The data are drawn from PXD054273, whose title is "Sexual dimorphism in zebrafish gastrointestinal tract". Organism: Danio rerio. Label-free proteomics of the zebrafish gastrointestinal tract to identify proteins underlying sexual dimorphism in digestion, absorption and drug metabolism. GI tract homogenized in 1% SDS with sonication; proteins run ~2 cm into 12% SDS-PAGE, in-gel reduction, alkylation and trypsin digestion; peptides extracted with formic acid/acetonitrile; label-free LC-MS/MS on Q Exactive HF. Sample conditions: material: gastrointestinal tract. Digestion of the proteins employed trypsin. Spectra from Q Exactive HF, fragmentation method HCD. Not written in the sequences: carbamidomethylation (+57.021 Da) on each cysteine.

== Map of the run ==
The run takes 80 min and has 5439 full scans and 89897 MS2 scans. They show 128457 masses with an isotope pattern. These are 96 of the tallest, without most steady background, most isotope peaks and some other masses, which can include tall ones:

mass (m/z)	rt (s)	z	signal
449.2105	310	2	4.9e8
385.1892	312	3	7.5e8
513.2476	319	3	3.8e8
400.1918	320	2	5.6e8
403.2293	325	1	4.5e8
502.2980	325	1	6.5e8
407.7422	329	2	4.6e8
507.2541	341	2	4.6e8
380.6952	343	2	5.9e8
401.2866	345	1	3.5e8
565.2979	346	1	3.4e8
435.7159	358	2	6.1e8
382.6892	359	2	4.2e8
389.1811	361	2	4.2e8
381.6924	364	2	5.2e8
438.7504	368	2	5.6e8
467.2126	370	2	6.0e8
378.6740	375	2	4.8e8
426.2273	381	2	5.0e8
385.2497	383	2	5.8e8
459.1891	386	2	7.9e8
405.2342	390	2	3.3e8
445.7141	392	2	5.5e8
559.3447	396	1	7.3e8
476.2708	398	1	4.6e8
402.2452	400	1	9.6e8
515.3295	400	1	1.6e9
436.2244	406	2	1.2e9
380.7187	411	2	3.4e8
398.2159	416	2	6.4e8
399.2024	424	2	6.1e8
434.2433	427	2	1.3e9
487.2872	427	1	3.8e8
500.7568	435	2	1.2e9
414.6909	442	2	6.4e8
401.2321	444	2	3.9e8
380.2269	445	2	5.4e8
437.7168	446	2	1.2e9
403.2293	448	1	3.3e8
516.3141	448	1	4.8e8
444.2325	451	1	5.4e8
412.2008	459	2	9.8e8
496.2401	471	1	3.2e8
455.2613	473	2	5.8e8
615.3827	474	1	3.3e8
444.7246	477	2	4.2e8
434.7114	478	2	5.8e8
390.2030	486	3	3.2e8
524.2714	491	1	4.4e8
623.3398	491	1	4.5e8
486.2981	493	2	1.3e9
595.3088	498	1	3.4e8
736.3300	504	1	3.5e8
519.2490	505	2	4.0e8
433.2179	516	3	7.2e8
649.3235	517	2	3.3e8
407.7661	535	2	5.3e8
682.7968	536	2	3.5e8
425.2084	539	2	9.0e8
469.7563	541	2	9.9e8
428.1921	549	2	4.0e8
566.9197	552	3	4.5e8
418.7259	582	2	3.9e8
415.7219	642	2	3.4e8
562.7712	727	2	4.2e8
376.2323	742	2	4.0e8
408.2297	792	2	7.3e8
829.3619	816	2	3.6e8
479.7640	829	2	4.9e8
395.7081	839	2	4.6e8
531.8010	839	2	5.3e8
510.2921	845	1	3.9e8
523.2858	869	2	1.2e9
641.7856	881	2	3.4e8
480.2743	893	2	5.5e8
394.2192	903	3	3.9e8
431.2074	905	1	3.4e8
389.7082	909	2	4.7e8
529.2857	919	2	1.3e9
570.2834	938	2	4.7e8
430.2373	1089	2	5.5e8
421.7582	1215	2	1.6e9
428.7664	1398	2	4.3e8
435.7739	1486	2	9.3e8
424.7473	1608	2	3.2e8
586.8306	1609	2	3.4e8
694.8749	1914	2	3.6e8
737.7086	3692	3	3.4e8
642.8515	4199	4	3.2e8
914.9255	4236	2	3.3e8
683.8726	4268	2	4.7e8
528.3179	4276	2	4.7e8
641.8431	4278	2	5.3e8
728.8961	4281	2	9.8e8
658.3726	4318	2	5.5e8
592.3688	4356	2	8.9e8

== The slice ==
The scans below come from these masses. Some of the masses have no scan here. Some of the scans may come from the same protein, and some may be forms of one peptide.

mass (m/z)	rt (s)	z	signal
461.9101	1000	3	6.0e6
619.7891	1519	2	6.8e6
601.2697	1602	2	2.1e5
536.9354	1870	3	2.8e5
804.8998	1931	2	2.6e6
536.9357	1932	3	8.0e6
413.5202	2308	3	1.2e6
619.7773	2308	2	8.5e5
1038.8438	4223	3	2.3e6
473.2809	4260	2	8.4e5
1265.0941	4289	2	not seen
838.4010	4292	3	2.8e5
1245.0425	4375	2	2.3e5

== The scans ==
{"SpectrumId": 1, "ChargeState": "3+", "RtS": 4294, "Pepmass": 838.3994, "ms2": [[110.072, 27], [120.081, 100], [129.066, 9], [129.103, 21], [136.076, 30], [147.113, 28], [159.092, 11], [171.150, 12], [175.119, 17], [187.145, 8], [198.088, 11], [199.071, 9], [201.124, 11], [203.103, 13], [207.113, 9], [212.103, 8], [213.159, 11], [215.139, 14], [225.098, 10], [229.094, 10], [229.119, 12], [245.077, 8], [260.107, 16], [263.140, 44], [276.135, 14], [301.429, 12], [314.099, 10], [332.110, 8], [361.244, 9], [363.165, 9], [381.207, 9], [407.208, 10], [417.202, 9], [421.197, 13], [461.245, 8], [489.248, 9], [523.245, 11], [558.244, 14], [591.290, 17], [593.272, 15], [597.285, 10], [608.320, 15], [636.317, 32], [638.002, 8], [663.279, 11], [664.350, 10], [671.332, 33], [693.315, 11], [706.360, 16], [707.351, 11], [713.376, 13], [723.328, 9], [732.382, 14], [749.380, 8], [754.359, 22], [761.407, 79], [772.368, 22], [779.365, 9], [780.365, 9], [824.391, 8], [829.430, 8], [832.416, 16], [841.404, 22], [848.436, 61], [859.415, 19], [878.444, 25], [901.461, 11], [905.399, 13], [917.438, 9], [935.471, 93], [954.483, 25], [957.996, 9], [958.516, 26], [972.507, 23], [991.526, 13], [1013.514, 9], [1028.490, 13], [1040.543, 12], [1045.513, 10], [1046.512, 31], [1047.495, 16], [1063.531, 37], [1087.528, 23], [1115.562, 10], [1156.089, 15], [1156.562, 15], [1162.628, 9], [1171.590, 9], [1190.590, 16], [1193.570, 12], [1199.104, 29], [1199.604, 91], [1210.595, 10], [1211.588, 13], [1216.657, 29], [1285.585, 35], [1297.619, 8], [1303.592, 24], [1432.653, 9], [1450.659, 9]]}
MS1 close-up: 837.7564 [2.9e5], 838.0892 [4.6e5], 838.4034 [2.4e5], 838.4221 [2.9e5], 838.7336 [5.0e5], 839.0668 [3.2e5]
Peptide: HSFWLTSIDESFQSSPSSETLK, 99%
Assigned peaks: immonium F = 120.081, y9+ = 935.471, y7+ = 761.407, y8+ = 848.436, y10+ = 1063.531, b11-H2O+ = 1285.585, b5+ = 671.332, y10-NH3+ = 1046.512, y1+ = 147.113, immonium H = 110.072, b8-H2O+ = 954.483, b11+ = 1303.592, b9+ = 1087.528, b8+ = 972.507, b6+ = 772.368, b7-H2O+ = 841.404, b6-H2O+ = 754.359, y1-H2O+ = 129.103, b7+ = 859.415, internal FQ = 276.135, b4+ = 558.244, internal LT = 215.139, b7-H2O++ = 421.197, y11+ M+1 = 1211.588, y11-NH3+ = 1193.570, internal ID = 229.119, internal SI = 201.124, immonium W = 159.092, y11-NH3++ = 597.285, internal DES-H2O = 314.099, y11+ = 1210.595, b2+ = 225.098, y6+ = 664.350, y10-H2O+ = 1045.513, y7++ = 381.207, b12-H2O+ = 1432.653, internal TSID = 417.202, internal SFQ = 363.165, b12+ = 1450.659, y3+ = 361.244, b14-H2O++ = 824.391, internal DE = 245.077, internal DES = 332.110, internal LT-CO = 187.145, y12+ = 1297.619

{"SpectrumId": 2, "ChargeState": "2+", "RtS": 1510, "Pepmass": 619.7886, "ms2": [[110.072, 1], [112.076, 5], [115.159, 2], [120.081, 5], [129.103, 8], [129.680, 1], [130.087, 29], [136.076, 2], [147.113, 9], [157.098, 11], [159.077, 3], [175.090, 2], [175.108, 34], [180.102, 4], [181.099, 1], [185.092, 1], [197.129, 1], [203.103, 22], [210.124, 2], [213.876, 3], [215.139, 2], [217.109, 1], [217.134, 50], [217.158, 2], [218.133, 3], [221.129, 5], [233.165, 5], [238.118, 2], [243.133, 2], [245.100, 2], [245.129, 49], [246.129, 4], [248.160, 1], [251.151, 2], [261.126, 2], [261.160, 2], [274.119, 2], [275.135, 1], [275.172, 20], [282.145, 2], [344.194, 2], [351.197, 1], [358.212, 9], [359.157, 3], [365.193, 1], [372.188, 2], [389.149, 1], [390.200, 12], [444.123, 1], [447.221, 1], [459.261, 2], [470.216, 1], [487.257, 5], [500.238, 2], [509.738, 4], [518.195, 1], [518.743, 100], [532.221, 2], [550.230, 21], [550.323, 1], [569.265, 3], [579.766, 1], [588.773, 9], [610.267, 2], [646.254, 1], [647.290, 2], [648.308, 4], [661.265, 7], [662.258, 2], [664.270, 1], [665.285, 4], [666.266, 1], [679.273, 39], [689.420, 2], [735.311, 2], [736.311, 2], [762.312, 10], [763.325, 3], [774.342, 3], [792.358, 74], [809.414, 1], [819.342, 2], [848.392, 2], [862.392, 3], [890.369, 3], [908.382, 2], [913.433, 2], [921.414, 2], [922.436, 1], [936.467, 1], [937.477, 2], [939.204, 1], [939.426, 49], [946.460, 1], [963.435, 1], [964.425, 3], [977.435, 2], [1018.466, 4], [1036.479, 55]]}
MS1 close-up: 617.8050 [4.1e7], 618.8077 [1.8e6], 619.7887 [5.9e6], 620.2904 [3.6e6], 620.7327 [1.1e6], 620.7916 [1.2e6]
Peptide: TTPFIECN[Deamidated]GAK, 99%
Assigned peaks: y9++ = 518.743, y7+ = 792.358, y9+ = 1036.479, internal PF-CO = 217.134, internal PF = 245.129, y8+ = 939.426, y6+ = 679.273, a2+ = 175.108, y1-NH3+ = 130.087, b2+ = 203.103, y5+ = 550.230, y3+ = 275.172, y4+ = 390.200, internal PFIECN[Deamidated] = 762.312, internal PFI = 358.212, y1+ = 147.113, y1-H2O+ = 129.103, y6-H2O+ = 661.265, internal PFIE = 487.257, immonium F = 120.081, internal FI-CO = 233.165, y9-H2O++ = 509.738, y9-H2O+ = 1018.466, y10++ = 569.265, y7-H2O+ = 774.342, y8-H2O+ = 921.414, internal IE-CO = 215.139, internal FI = 261.160, b3-H2O+ = 282.145, internal IE = 243.133, internal PFIEC = 647.290, y4-H2O+ = 372.188, internal TPFI = 459.261, b4+ = 447.221, y8++ = 470.216, b2-H2O+ = 185.092, internal IECN[Deamidated] = 518.195

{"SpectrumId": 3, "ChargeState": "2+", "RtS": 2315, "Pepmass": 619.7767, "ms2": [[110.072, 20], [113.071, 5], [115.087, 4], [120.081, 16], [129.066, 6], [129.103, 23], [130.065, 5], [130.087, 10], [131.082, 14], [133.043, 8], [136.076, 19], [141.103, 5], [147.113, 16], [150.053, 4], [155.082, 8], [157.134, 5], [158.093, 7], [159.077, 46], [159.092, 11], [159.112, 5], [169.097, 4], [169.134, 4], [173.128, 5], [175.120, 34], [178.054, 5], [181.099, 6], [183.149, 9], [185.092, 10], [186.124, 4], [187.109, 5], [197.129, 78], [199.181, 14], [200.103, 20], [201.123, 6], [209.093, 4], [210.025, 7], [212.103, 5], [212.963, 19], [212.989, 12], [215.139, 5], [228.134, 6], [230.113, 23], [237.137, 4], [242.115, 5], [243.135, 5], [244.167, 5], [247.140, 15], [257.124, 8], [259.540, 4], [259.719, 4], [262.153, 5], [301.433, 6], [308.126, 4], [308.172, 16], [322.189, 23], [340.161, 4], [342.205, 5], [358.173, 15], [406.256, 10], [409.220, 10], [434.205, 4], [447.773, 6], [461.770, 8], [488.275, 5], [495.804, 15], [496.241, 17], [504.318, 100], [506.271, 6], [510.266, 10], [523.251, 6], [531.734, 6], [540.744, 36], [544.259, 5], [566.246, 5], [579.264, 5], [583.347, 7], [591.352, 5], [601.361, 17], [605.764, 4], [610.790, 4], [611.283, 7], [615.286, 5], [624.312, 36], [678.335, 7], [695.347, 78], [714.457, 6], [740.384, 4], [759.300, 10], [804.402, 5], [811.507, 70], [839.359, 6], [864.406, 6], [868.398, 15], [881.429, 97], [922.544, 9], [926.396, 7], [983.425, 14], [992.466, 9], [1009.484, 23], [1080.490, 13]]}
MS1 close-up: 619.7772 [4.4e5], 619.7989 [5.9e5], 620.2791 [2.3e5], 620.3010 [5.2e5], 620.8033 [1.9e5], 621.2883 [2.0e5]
Peptide: ASPGSCLEDFR, 99%
Assigned peaks: b2+ = 159.077, y9++ = 540.744, y1+ = 175.120, y2+ = 322.189, immonium F = 120.081, y8+ = 983.425, a2+ = 131.082, y9+ = 1080.490, immonium C(cam) = 133.043, y7+ = 926.396, y1-NH3+ = 158.093, y9-H2O++ = 531.734, a3+ = 228.134, y6+ = 839.359, y4+ = 566.246

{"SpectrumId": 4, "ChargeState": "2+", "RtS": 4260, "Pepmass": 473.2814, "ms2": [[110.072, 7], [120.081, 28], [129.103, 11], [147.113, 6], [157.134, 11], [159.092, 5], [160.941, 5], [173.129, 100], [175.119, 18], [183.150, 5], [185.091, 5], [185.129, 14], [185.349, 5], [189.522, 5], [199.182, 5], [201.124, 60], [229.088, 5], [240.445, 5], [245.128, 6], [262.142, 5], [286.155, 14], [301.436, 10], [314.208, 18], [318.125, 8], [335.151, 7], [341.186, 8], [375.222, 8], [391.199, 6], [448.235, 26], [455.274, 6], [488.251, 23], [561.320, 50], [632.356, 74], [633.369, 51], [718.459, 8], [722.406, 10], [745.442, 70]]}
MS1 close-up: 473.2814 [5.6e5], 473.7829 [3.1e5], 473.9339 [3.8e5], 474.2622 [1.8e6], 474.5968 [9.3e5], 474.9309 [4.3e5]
Peptide: SLLALLCR, 99%
Assigned peaks: a2+ = 173.129, y5+ = 632.356, y6+ = 745.442, b2+ = 201.124, y4+ = 561.320, y3+ = 448.235, y1+ = 175.119, b3+ = 314.208, internal LA = 185.129, internal LA-CO = 157.134, y2-NH3+ = 318.125, y2+ = 335.151

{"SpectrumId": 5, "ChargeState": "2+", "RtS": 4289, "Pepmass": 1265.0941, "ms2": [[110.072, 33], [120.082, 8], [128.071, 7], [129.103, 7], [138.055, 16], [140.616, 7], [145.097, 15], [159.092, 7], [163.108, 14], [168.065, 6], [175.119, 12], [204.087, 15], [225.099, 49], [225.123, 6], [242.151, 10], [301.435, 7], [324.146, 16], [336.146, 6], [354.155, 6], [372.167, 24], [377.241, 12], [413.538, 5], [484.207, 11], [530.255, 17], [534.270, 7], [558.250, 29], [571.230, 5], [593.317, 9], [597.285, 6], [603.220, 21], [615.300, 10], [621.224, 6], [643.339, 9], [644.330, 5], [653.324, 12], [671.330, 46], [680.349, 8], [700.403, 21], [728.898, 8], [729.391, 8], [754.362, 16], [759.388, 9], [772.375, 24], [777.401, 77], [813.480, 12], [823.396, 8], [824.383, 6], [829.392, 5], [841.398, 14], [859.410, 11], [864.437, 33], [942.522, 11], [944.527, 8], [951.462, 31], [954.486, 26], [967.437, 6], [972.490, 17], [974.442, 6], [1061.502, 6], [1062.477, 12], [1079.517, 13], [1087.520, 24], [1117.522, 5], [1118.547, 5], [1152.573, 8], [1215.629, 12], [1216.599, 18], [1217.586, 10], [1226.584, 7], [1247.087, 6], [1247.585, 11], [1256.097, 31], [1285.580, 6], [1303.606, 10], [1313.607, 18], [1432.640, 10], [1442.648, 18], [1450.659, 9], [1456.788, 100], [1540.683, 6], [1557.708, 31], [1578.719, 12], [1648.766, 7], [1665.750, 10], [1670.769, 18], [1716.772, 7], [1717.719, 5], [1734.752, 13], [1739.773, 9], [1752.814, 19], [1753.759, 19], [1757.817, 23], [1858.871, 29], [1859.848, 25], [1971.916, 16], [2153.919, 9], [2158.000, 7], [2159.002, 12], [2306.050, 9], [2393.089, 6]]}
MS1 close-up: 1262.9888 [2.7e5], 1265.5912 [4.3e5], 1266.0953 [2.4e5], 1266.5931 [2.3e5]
Peptide: not identified

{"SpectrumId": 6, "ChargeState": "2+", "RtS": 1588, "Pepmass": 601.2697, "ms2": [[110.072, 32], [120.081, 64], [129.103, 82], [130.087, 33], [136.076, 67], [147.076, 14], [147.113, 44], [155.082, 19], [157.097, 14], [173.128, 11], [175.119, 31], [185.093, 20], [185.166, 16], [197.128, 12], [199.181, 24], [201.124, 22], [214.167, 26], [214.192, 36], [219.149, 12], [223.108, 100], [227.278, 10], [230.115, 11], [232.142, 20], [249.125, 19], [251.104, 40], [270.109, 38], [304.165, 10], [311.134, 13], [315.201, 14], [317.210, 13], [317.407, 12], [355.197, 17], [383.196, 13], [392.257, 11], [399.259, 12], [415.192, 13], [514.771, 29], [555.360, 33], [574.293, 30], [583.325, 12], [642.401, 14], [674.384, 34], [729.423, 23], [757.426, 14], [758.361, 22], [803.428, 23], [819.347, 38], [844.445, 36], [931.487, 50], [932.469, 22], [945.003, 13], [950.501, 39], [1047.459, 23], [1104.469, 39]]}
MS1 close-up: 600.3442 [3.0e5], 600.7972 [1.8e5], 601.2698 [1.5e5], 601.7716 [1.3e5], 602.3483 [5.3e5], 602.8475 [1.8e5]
Peptide: PGDICYYASR, 99%
Assigned peaks: immonium Y = 136.076, y9+ = 1104.469, b3+ = 270.109, y6+ = 819.347, y1+ = 175.119, y8+ = 1047.459, b2+ = 155.082, a4+ = 355.197, b4+ = 383.196

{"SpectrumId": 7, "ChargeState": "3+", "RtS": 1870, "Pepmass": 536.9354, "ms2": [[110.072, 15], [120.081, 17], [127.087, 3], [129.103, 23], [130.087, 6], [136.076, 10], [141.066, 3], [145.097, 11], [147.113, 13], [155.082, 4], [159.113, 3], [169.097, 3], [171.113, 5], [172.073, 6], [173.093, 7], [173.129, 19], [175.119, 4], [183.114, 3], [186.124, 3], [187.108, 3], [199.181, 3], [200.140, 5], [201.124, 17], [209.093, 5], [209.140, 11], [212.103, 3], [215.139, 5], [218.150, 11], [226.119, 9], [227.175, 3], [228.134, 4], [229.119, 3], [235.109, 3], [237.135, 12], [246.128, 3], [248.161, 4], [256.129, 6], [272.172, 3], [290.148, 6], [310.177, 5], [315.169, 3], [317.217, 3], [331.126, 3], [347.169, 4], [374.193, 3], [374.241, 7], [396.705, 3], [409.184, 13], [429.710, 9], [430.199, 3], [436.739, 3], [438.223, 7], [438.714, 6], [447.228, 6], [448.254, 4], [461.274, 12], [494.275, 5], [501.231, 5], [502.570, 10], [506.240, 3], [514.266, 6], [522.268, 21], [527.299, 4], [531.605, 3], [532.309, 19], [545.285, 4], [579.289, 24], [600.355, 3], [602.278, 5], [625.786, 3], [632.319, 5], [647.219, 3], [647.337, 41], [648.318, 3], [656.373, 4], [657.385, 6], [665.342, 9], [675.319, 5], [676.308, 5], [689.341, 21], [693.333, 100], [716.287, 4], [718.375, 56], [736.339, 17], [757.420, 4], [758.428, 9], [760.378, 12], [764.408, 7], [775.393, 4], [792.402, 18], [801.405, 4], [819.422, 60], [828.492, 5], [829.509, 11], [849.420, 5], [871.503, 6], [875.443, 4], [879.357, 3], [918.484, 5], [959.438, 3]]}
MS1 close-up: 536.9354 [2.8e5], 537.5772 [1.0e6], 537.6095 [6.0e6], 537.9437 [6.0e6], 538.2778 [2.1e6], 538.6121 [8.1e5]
Peptide: AHNQDLGLAGSCLPR, 90%
Assigned peaks: y6+ = 689.341, b7+ = 736.339, immonium H = 110.072, y7+ = 760.378, b8+ = 849.420, y5+ = 632.319, y4+ = 545.285, y1+ = 175.119, y2+ = 272.172
Likely interfering peptide: HVGDLGNVTADASGVAK (3+, m/z 537.61): y1+ = 147.113, y2+ = 218.150, b2+ = 237.135, y3+ = 317.217, y4+ = 374.241, b4+ = 409.184, y5+ = 461.274, b5+ = 522.268, y6+ = 532.309, b6+ = 579.289, y7+ = 647.337, b7+ = 693.333, y8+ = 718.375, b8+ = 792.402, y9+ = 819.422

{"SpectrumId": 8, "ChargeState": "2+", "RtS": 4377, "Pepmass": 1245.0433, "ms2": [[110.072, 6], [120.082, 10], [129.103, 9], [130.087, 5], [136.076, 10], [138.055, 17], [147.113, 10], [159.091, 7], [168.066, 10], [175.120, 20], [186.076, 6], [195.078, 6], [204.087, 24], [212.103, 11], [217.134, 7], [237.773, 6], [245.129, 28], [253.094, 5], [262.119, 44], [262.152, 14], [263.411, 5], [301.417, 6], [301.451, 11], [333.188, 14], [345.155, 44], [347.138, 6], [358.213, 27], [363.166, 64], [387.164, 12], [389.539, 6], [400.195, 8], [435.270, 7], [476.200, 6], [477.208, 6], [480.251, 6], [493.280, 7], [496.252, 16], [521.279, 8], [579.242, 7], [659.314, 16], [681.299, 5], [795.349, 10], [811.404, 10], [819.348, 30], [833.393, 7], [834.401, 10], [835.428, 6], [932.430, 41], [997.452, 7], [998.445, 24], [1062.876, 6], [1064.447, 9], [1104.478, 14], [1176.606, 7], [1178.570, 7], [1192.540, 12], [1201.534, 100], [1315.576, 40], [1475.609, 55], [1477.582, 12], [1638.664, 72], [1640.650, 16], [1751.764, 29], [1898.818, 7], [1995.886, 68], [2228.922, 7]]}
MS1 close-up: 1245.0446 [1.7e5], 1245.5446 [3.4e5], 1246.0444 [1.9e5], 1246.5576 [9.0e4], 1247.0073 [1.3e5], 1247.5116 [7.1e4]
Against scan 6, this peptide measures about 1287.55 Da heavier. Shared peaks include that scan's y1+, y6+ and y9+.
Peptide: FNTMPFLYCNPGDICYYASR, 99%
Assigned peaks: y10+ = 1201.534, y13+ = 1638.664, y16+ = 1995.886, b3+ = 363.166, y12+ = 1475.609, b2+ = 262.119, b3-H2O+ = 345.155, y7+ = 932.430, y11+ = 1315.576, y6+ = 819.348, y14+ = 1751.764, y2-NH3+ = 245.129, internal PFL = 358.213, y16++ = 998.445, y1+ = 175.120, y5+ = 659.314, y4+ = 496.252, y9+ = 1104.478, y3+ = 333.188, y2+ = 262.152, internal NP = 212.103, immonium Y = 136.076, internal PFLYCN = 795.349, immonium F = 120.082, internal PFLY = 521.279, b7-H2O+ = 833.393, y15+ = 1898.818, b8-NH3+ = 997.452, internal NTM = 347.138, b4-H2O+ = 476.200

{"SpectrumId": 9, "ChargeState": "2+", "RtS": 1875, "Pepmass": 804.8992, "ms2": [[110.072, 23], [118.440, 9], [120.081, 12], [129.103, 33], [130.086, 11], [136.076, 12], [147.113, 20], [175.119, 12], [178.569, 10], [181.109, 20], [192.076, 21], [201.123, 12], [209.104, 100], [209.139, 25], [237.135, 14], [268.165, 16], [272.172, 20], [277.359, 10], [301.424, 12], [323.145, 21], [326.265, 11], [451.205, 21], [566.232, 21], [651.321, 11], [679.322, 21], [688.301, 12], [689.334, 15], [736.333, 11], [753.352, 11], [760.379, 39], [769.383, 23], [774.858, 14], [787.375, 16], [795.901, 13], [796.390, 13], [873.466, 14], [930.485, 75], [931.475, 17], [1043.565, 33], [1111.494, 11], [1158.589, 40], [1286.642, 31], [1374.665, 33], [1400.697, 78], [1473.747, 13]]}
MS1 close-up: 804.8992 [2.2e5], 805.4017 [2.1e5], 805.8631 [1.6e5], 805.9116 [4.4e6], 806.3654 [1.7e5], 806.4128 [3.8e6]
The same neutral mass as scan 7, in a different charge state and at about the same time. Shared peaks include scan 7's b7+, y1+, y2+, y6+ and y7+.
Peptide: AHNQDLGLAGSCLPR, 99%
Assigned peaks: b2+ = 209.104, y13+ = 1400.697, y9+ = 930.485, y11+ = 1158.589, y7+ = 760.379, y10+ = 1043.565, y12+ = 1286.642, y14++ = 769.383, immonium H = 110.072, b6+ = 679.322, b5+ = 566.232, b4+ = 451.205, b3+ = 323.145, a2+ = 181.109, y2+ = 272.172, y6+ = 689.334, y8+ = 873.466, prec-H2O++ = 795.901, prec-NH3++ = 796.390, y1+ = 175.119, b7+ = 736.333, a6+ = 651.321

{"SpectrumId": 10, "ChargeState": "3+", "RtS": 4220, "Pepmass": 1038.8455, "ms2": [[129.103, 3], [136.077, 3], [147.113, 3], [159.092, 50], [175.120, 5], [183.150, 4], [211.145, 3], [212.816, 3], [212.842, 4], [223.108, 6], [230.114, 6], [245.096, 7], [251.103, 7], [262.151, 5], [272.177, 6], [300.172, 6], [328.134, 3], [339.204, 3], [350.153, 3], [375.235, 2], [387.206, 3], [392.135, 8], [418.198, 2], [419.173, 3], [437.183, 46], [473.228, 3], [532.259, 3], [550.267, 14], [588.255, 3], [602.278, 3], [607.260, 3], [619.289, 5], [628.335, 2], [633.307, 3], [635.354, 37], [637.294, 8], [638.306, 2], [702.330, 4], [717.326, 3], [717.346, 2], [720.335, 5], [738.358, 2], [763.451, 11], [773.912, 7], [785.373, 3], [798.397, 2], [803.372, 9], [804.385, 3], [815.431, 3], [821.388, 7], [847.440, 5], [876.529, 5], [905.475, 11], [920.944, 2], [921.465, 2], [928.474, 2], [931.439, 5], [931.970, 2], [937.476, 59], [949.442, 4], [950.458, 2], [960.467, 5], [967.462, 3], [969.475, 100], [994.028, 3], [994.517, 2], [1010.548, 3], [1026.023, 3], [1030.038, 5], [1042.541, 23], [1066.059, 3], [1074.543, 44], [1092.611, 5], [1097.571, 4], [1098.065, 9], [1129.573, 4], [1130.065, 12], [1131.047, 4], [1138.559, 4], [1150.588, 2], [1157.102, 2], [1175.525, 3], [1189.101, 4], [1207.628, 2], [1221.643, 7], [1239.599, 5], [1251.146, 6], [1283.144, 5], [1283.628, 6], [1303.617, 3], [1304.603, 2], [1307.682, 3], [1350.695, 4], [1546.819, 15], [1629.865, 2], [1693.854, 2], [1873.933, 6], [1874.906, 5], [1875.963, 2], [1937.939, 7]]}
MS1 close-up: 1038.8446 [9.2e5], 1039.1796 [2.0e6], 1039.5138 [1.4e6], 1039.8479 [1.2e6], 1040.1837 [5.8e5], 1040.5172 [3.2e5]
Peptide: SYWLSTTQPIPM[Oxidation]M[Oxidation]PVEESEIKPYISR, 99%
Assigned peaks: y16++ = 969.475, y16-CH4SO++ = 937.476, immonium W = 159.092, b3+ = 437.183, y18++ = 1074.543, y5+ = 635.354, y18-CH4SO++ = 1042.541, y13+ = 1546.819, b4+ = 550.267, y19-NH3++ = 1130.065, y6+ = 763.451, b5+ = 637.294, internal PM[Oxidation]M[Oxidation] = 392.135, internal PM[Oxidation] = 245.096, b2+ = 251.103, y16+ = 1937.939, y13++ = 773.912, b7-H2O+ = 821.388, y10+ = 1221.643, y16-CH4SO+ = 1873.933, y22-CH4SO++ = 1251.146, internal WL = 300.172, a2+ = 223.108, internal WL-CO = 272.177, internal TQ = 230.114, y9+ = 1092.611, y14++ = 847.440, y22++ = 1283.144, b5-H2O+ = 619.289, y1+ = 175.120, b6-H2O+ = 720.335, y2+ = 262.151, y16-H2O++ = 960.467, y7+ = 876.529, internal PI-CO = 183.150, y20++ = 1189.101, y11+ = 1350.695, b8-H2O+ = 949.442, y19++ = 1138.559, y19-H2O++ = 1129.573, y14-CH4SO++ = 815.431, internal PI = 211.145, b4-H2O+ = 532.259, internal QPI = 339.204, immonium Y = 136.077, b8+ = 967.462, internal PM[Oxidation]M[Oxidation]PV = 588.255, internal WLS = 387.206, y17++ = 1026.023, internal YW = 350.153, b3-H2O+ = 419.173, y14-CH4SO+ = 1629.865, b6+ = 738.358, internal STTQ = 418.198, y14+ = 1693.854, y20-CH4SO++ = 1157.102, y15++ = 920.944, y3+ = 375.235

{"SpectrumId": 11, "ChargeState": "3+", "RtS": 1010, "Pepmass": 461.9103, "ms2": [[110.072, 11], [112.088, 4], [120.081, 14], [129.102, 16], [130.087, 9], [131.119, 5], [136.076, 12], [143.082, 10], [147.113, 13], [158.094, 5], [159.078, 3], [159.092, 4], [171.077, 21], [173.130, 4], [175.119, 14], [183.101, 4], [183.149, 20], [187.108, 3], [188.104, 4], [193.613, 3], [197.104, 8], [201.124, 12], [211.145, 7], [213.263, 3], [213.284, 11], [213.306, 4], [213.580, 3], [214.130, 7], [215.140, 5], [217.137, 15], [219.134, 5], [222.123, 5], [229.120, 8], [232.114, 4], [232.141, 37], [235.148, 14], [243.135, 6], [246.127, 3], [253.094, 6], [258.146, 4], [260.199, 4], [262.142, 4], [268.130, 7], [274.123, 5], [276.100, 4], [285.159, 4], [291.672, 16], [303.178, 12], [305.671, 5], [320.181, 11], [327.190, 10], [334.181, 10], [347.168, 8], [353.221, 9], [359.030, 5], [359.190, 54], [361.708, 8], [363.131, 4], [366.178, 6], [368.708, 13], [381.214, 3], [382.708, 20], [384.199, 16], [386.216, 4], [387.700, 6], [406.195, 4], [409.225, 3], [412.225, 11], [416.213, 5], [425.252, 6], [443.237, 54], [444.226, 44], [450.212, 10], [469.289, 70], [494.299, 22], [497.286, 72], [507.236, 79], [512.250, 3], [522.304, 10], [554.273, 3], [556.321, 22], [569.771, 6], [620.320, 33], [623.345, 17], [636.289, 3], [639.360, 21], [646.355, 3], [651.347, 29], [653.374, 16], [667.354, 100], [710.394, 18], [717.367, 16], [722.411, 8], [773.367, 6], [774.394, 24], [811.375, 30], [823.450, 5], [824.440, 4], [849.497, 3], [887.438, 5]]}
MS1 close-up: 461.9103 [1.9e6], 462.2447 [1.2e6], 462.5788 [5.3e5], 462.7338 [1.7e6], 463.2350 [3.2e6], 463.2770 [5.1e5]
Peptide: GRP[Oxidation]GIP[Oxidation]GPLGM[Oxidation]AGR, 75%; else anything else, 25%
Assigned peaks: b7+ = 667.354, y5+ = 507.236, b5+ = 497.286, a5+ = 469.289, y7++ = 359.190, y5-CH4SO+ = 443.237, y9++ = 444.226, y2+ = 232.141, y6+ = 620.320, y8+ = 774.394, y6-CH4SO+ = 556.321, a7+ = 639.360, internal P[Oxidation]G = 171.077, b8++ = 382.708, internal PL-CO = 183.149, y8-CH4SO+ = 710.394, y7-CH4SO+ = 653.374, b4+ = 384.199, y7+ = 717.367, y1+ = 175.119, y3+ = 303.178, y9-CH4SO++ = 412.225, internal P[Oxidation]G-CO = 143.082, y4+ = 450.212, b7++ = 334.181, y7-CH4SO++ = 327.190, b2-NH3+ = 197.104, internal PL = 211.145, b2+ = 214.130, internal P[Oxidation]GP = 268.130, y8++ = 387.700, y9+ = 887.438, y9-CH4SO+ = 823.450, b6++ = 305.671, y1-NH3+ = 158.094, internal GM[Oxidation]A = 276.100, y4-CH4SO+ = 386.216, immonium R-NH3 = 112.088, internal IP[Oxidation]GP = 381.214

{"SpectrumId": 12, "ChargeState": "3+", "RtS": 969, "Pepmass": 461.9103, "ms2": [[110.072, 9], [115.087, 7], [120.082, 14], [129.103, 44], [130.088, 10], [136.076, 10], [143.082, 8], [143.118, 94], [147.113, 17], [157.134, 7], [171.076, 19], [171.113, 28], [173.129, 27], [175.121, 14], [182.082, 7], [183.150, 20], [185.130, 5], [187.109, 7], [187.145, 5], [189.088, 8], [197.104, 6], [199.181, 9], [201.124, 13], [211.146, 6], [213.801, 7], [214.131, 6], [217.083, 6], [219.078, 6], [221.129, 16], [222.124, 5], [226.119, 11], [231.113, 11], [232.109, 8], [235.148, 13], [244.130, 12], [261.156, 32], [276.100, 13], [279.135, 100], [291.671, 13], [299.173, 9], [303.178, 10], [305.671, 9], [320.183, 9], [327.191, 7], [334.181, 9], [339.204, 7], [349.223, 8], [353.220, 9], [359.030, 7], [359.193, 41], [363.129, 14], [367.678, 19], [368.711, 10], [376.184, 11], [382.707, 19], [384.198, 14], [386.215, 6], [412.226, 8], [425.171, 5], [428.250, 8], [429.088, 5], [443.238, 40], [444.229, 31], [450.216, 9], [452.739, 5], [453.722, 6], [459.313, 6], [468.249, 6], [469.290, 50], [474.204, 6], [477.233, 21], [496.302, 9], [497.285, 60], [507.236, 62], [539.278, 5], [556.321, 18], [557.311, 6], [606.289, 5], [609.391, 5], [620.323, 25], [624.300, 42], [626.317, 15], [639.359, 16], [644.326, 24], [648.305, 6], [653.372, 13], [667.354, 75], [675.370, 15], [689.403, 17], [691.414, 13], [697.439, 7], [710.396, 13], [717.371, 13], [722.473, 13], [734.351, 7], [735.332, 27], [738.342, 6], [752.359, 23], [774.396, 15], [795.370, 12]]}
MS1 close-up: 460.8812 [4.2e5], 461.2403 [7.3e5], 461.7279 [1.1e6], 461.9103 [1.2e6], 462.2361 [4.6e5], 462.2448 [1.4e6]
Peptide: GRP[Oxidation]GIP[Oxidation]GPLGM[Oxidation]AGR, 75%; else anything else, 25%
Assigned peaks: b7+ = 667.354, y5+ = 507.236, b5+ = 497.285, a5+ = 469.290, y7++ = 359.193, y5-CH4SO+ = 443.238, y9++ = 444.229, y6+ = 620.323, b8++ = 382.707, y6-CH4SO+ = 556.321, a7+ = 639.359, y8+ = 774.396, y1+ = 175.121, b4+ = 384.198, y7-CH4SO+ = 653.372, y8-CH4SO+ = 710.396, y7+ = 717.371, y3+ = 303.178, b7++ = 334.181, b6++ = 305.671, y4+ = 450.216, y9-CH4SO++ = 412.226, y7-CH4SO++ = 327.191, b2+ = 214.131, b2-NH3+ = 197.104, y4-CH4SO+ = 386.215

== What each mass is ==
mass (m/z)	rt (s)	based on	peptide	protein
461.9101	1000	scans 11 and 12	GRP[Oxidation]GIP[Oxidation]GPLGM[Oxidation]AGR (uncertain)	col4a2, if the peptide is right
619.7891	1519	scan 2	TTPFIECN[Deamidated]GAK	col4a2
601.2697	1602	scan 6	PGDICYYASR	col4a2
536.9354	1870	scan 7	AHNQDLGLAGSCLPR	col4a2
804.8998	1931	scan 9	AHNQDLGLAGSCLPR	col4a2
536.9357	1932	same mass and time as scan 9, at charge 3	AHNQDLGLAGSCLPR	col4a2
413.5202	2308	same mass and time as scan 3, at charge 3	ASPGSCLEDFR	col4a2
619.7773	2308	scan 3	ASPGSCLEDFR	col4a2
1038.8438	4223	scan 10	SYWLSTTQPIPM[Oxidation]M[Oxidation]PVEESEIKPYISR	col4a2
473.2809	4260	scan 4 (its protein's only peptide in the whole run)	SLLALLCR	aar2 (rests on one peptide)
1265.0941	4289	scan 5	unlabelled	-
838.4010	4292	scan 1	HSFWLTSIDESFQSSPSSETLK	col4a2
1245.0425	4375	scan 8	FNTMPFLYCNPGDICYYASR	col4a2

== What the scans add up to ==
- Scans 1, 2, 3, 6, 7, 8, 9 and 10: 7 peptides of Uncharacterized protein col4a2 (col4a2, A0A8M6Z838). These scans cover residues 1485-1519, 1523-1548, 1600-1621 and 1631-1652 of its 1670 residues. Scans 11 and 12 may belong here too.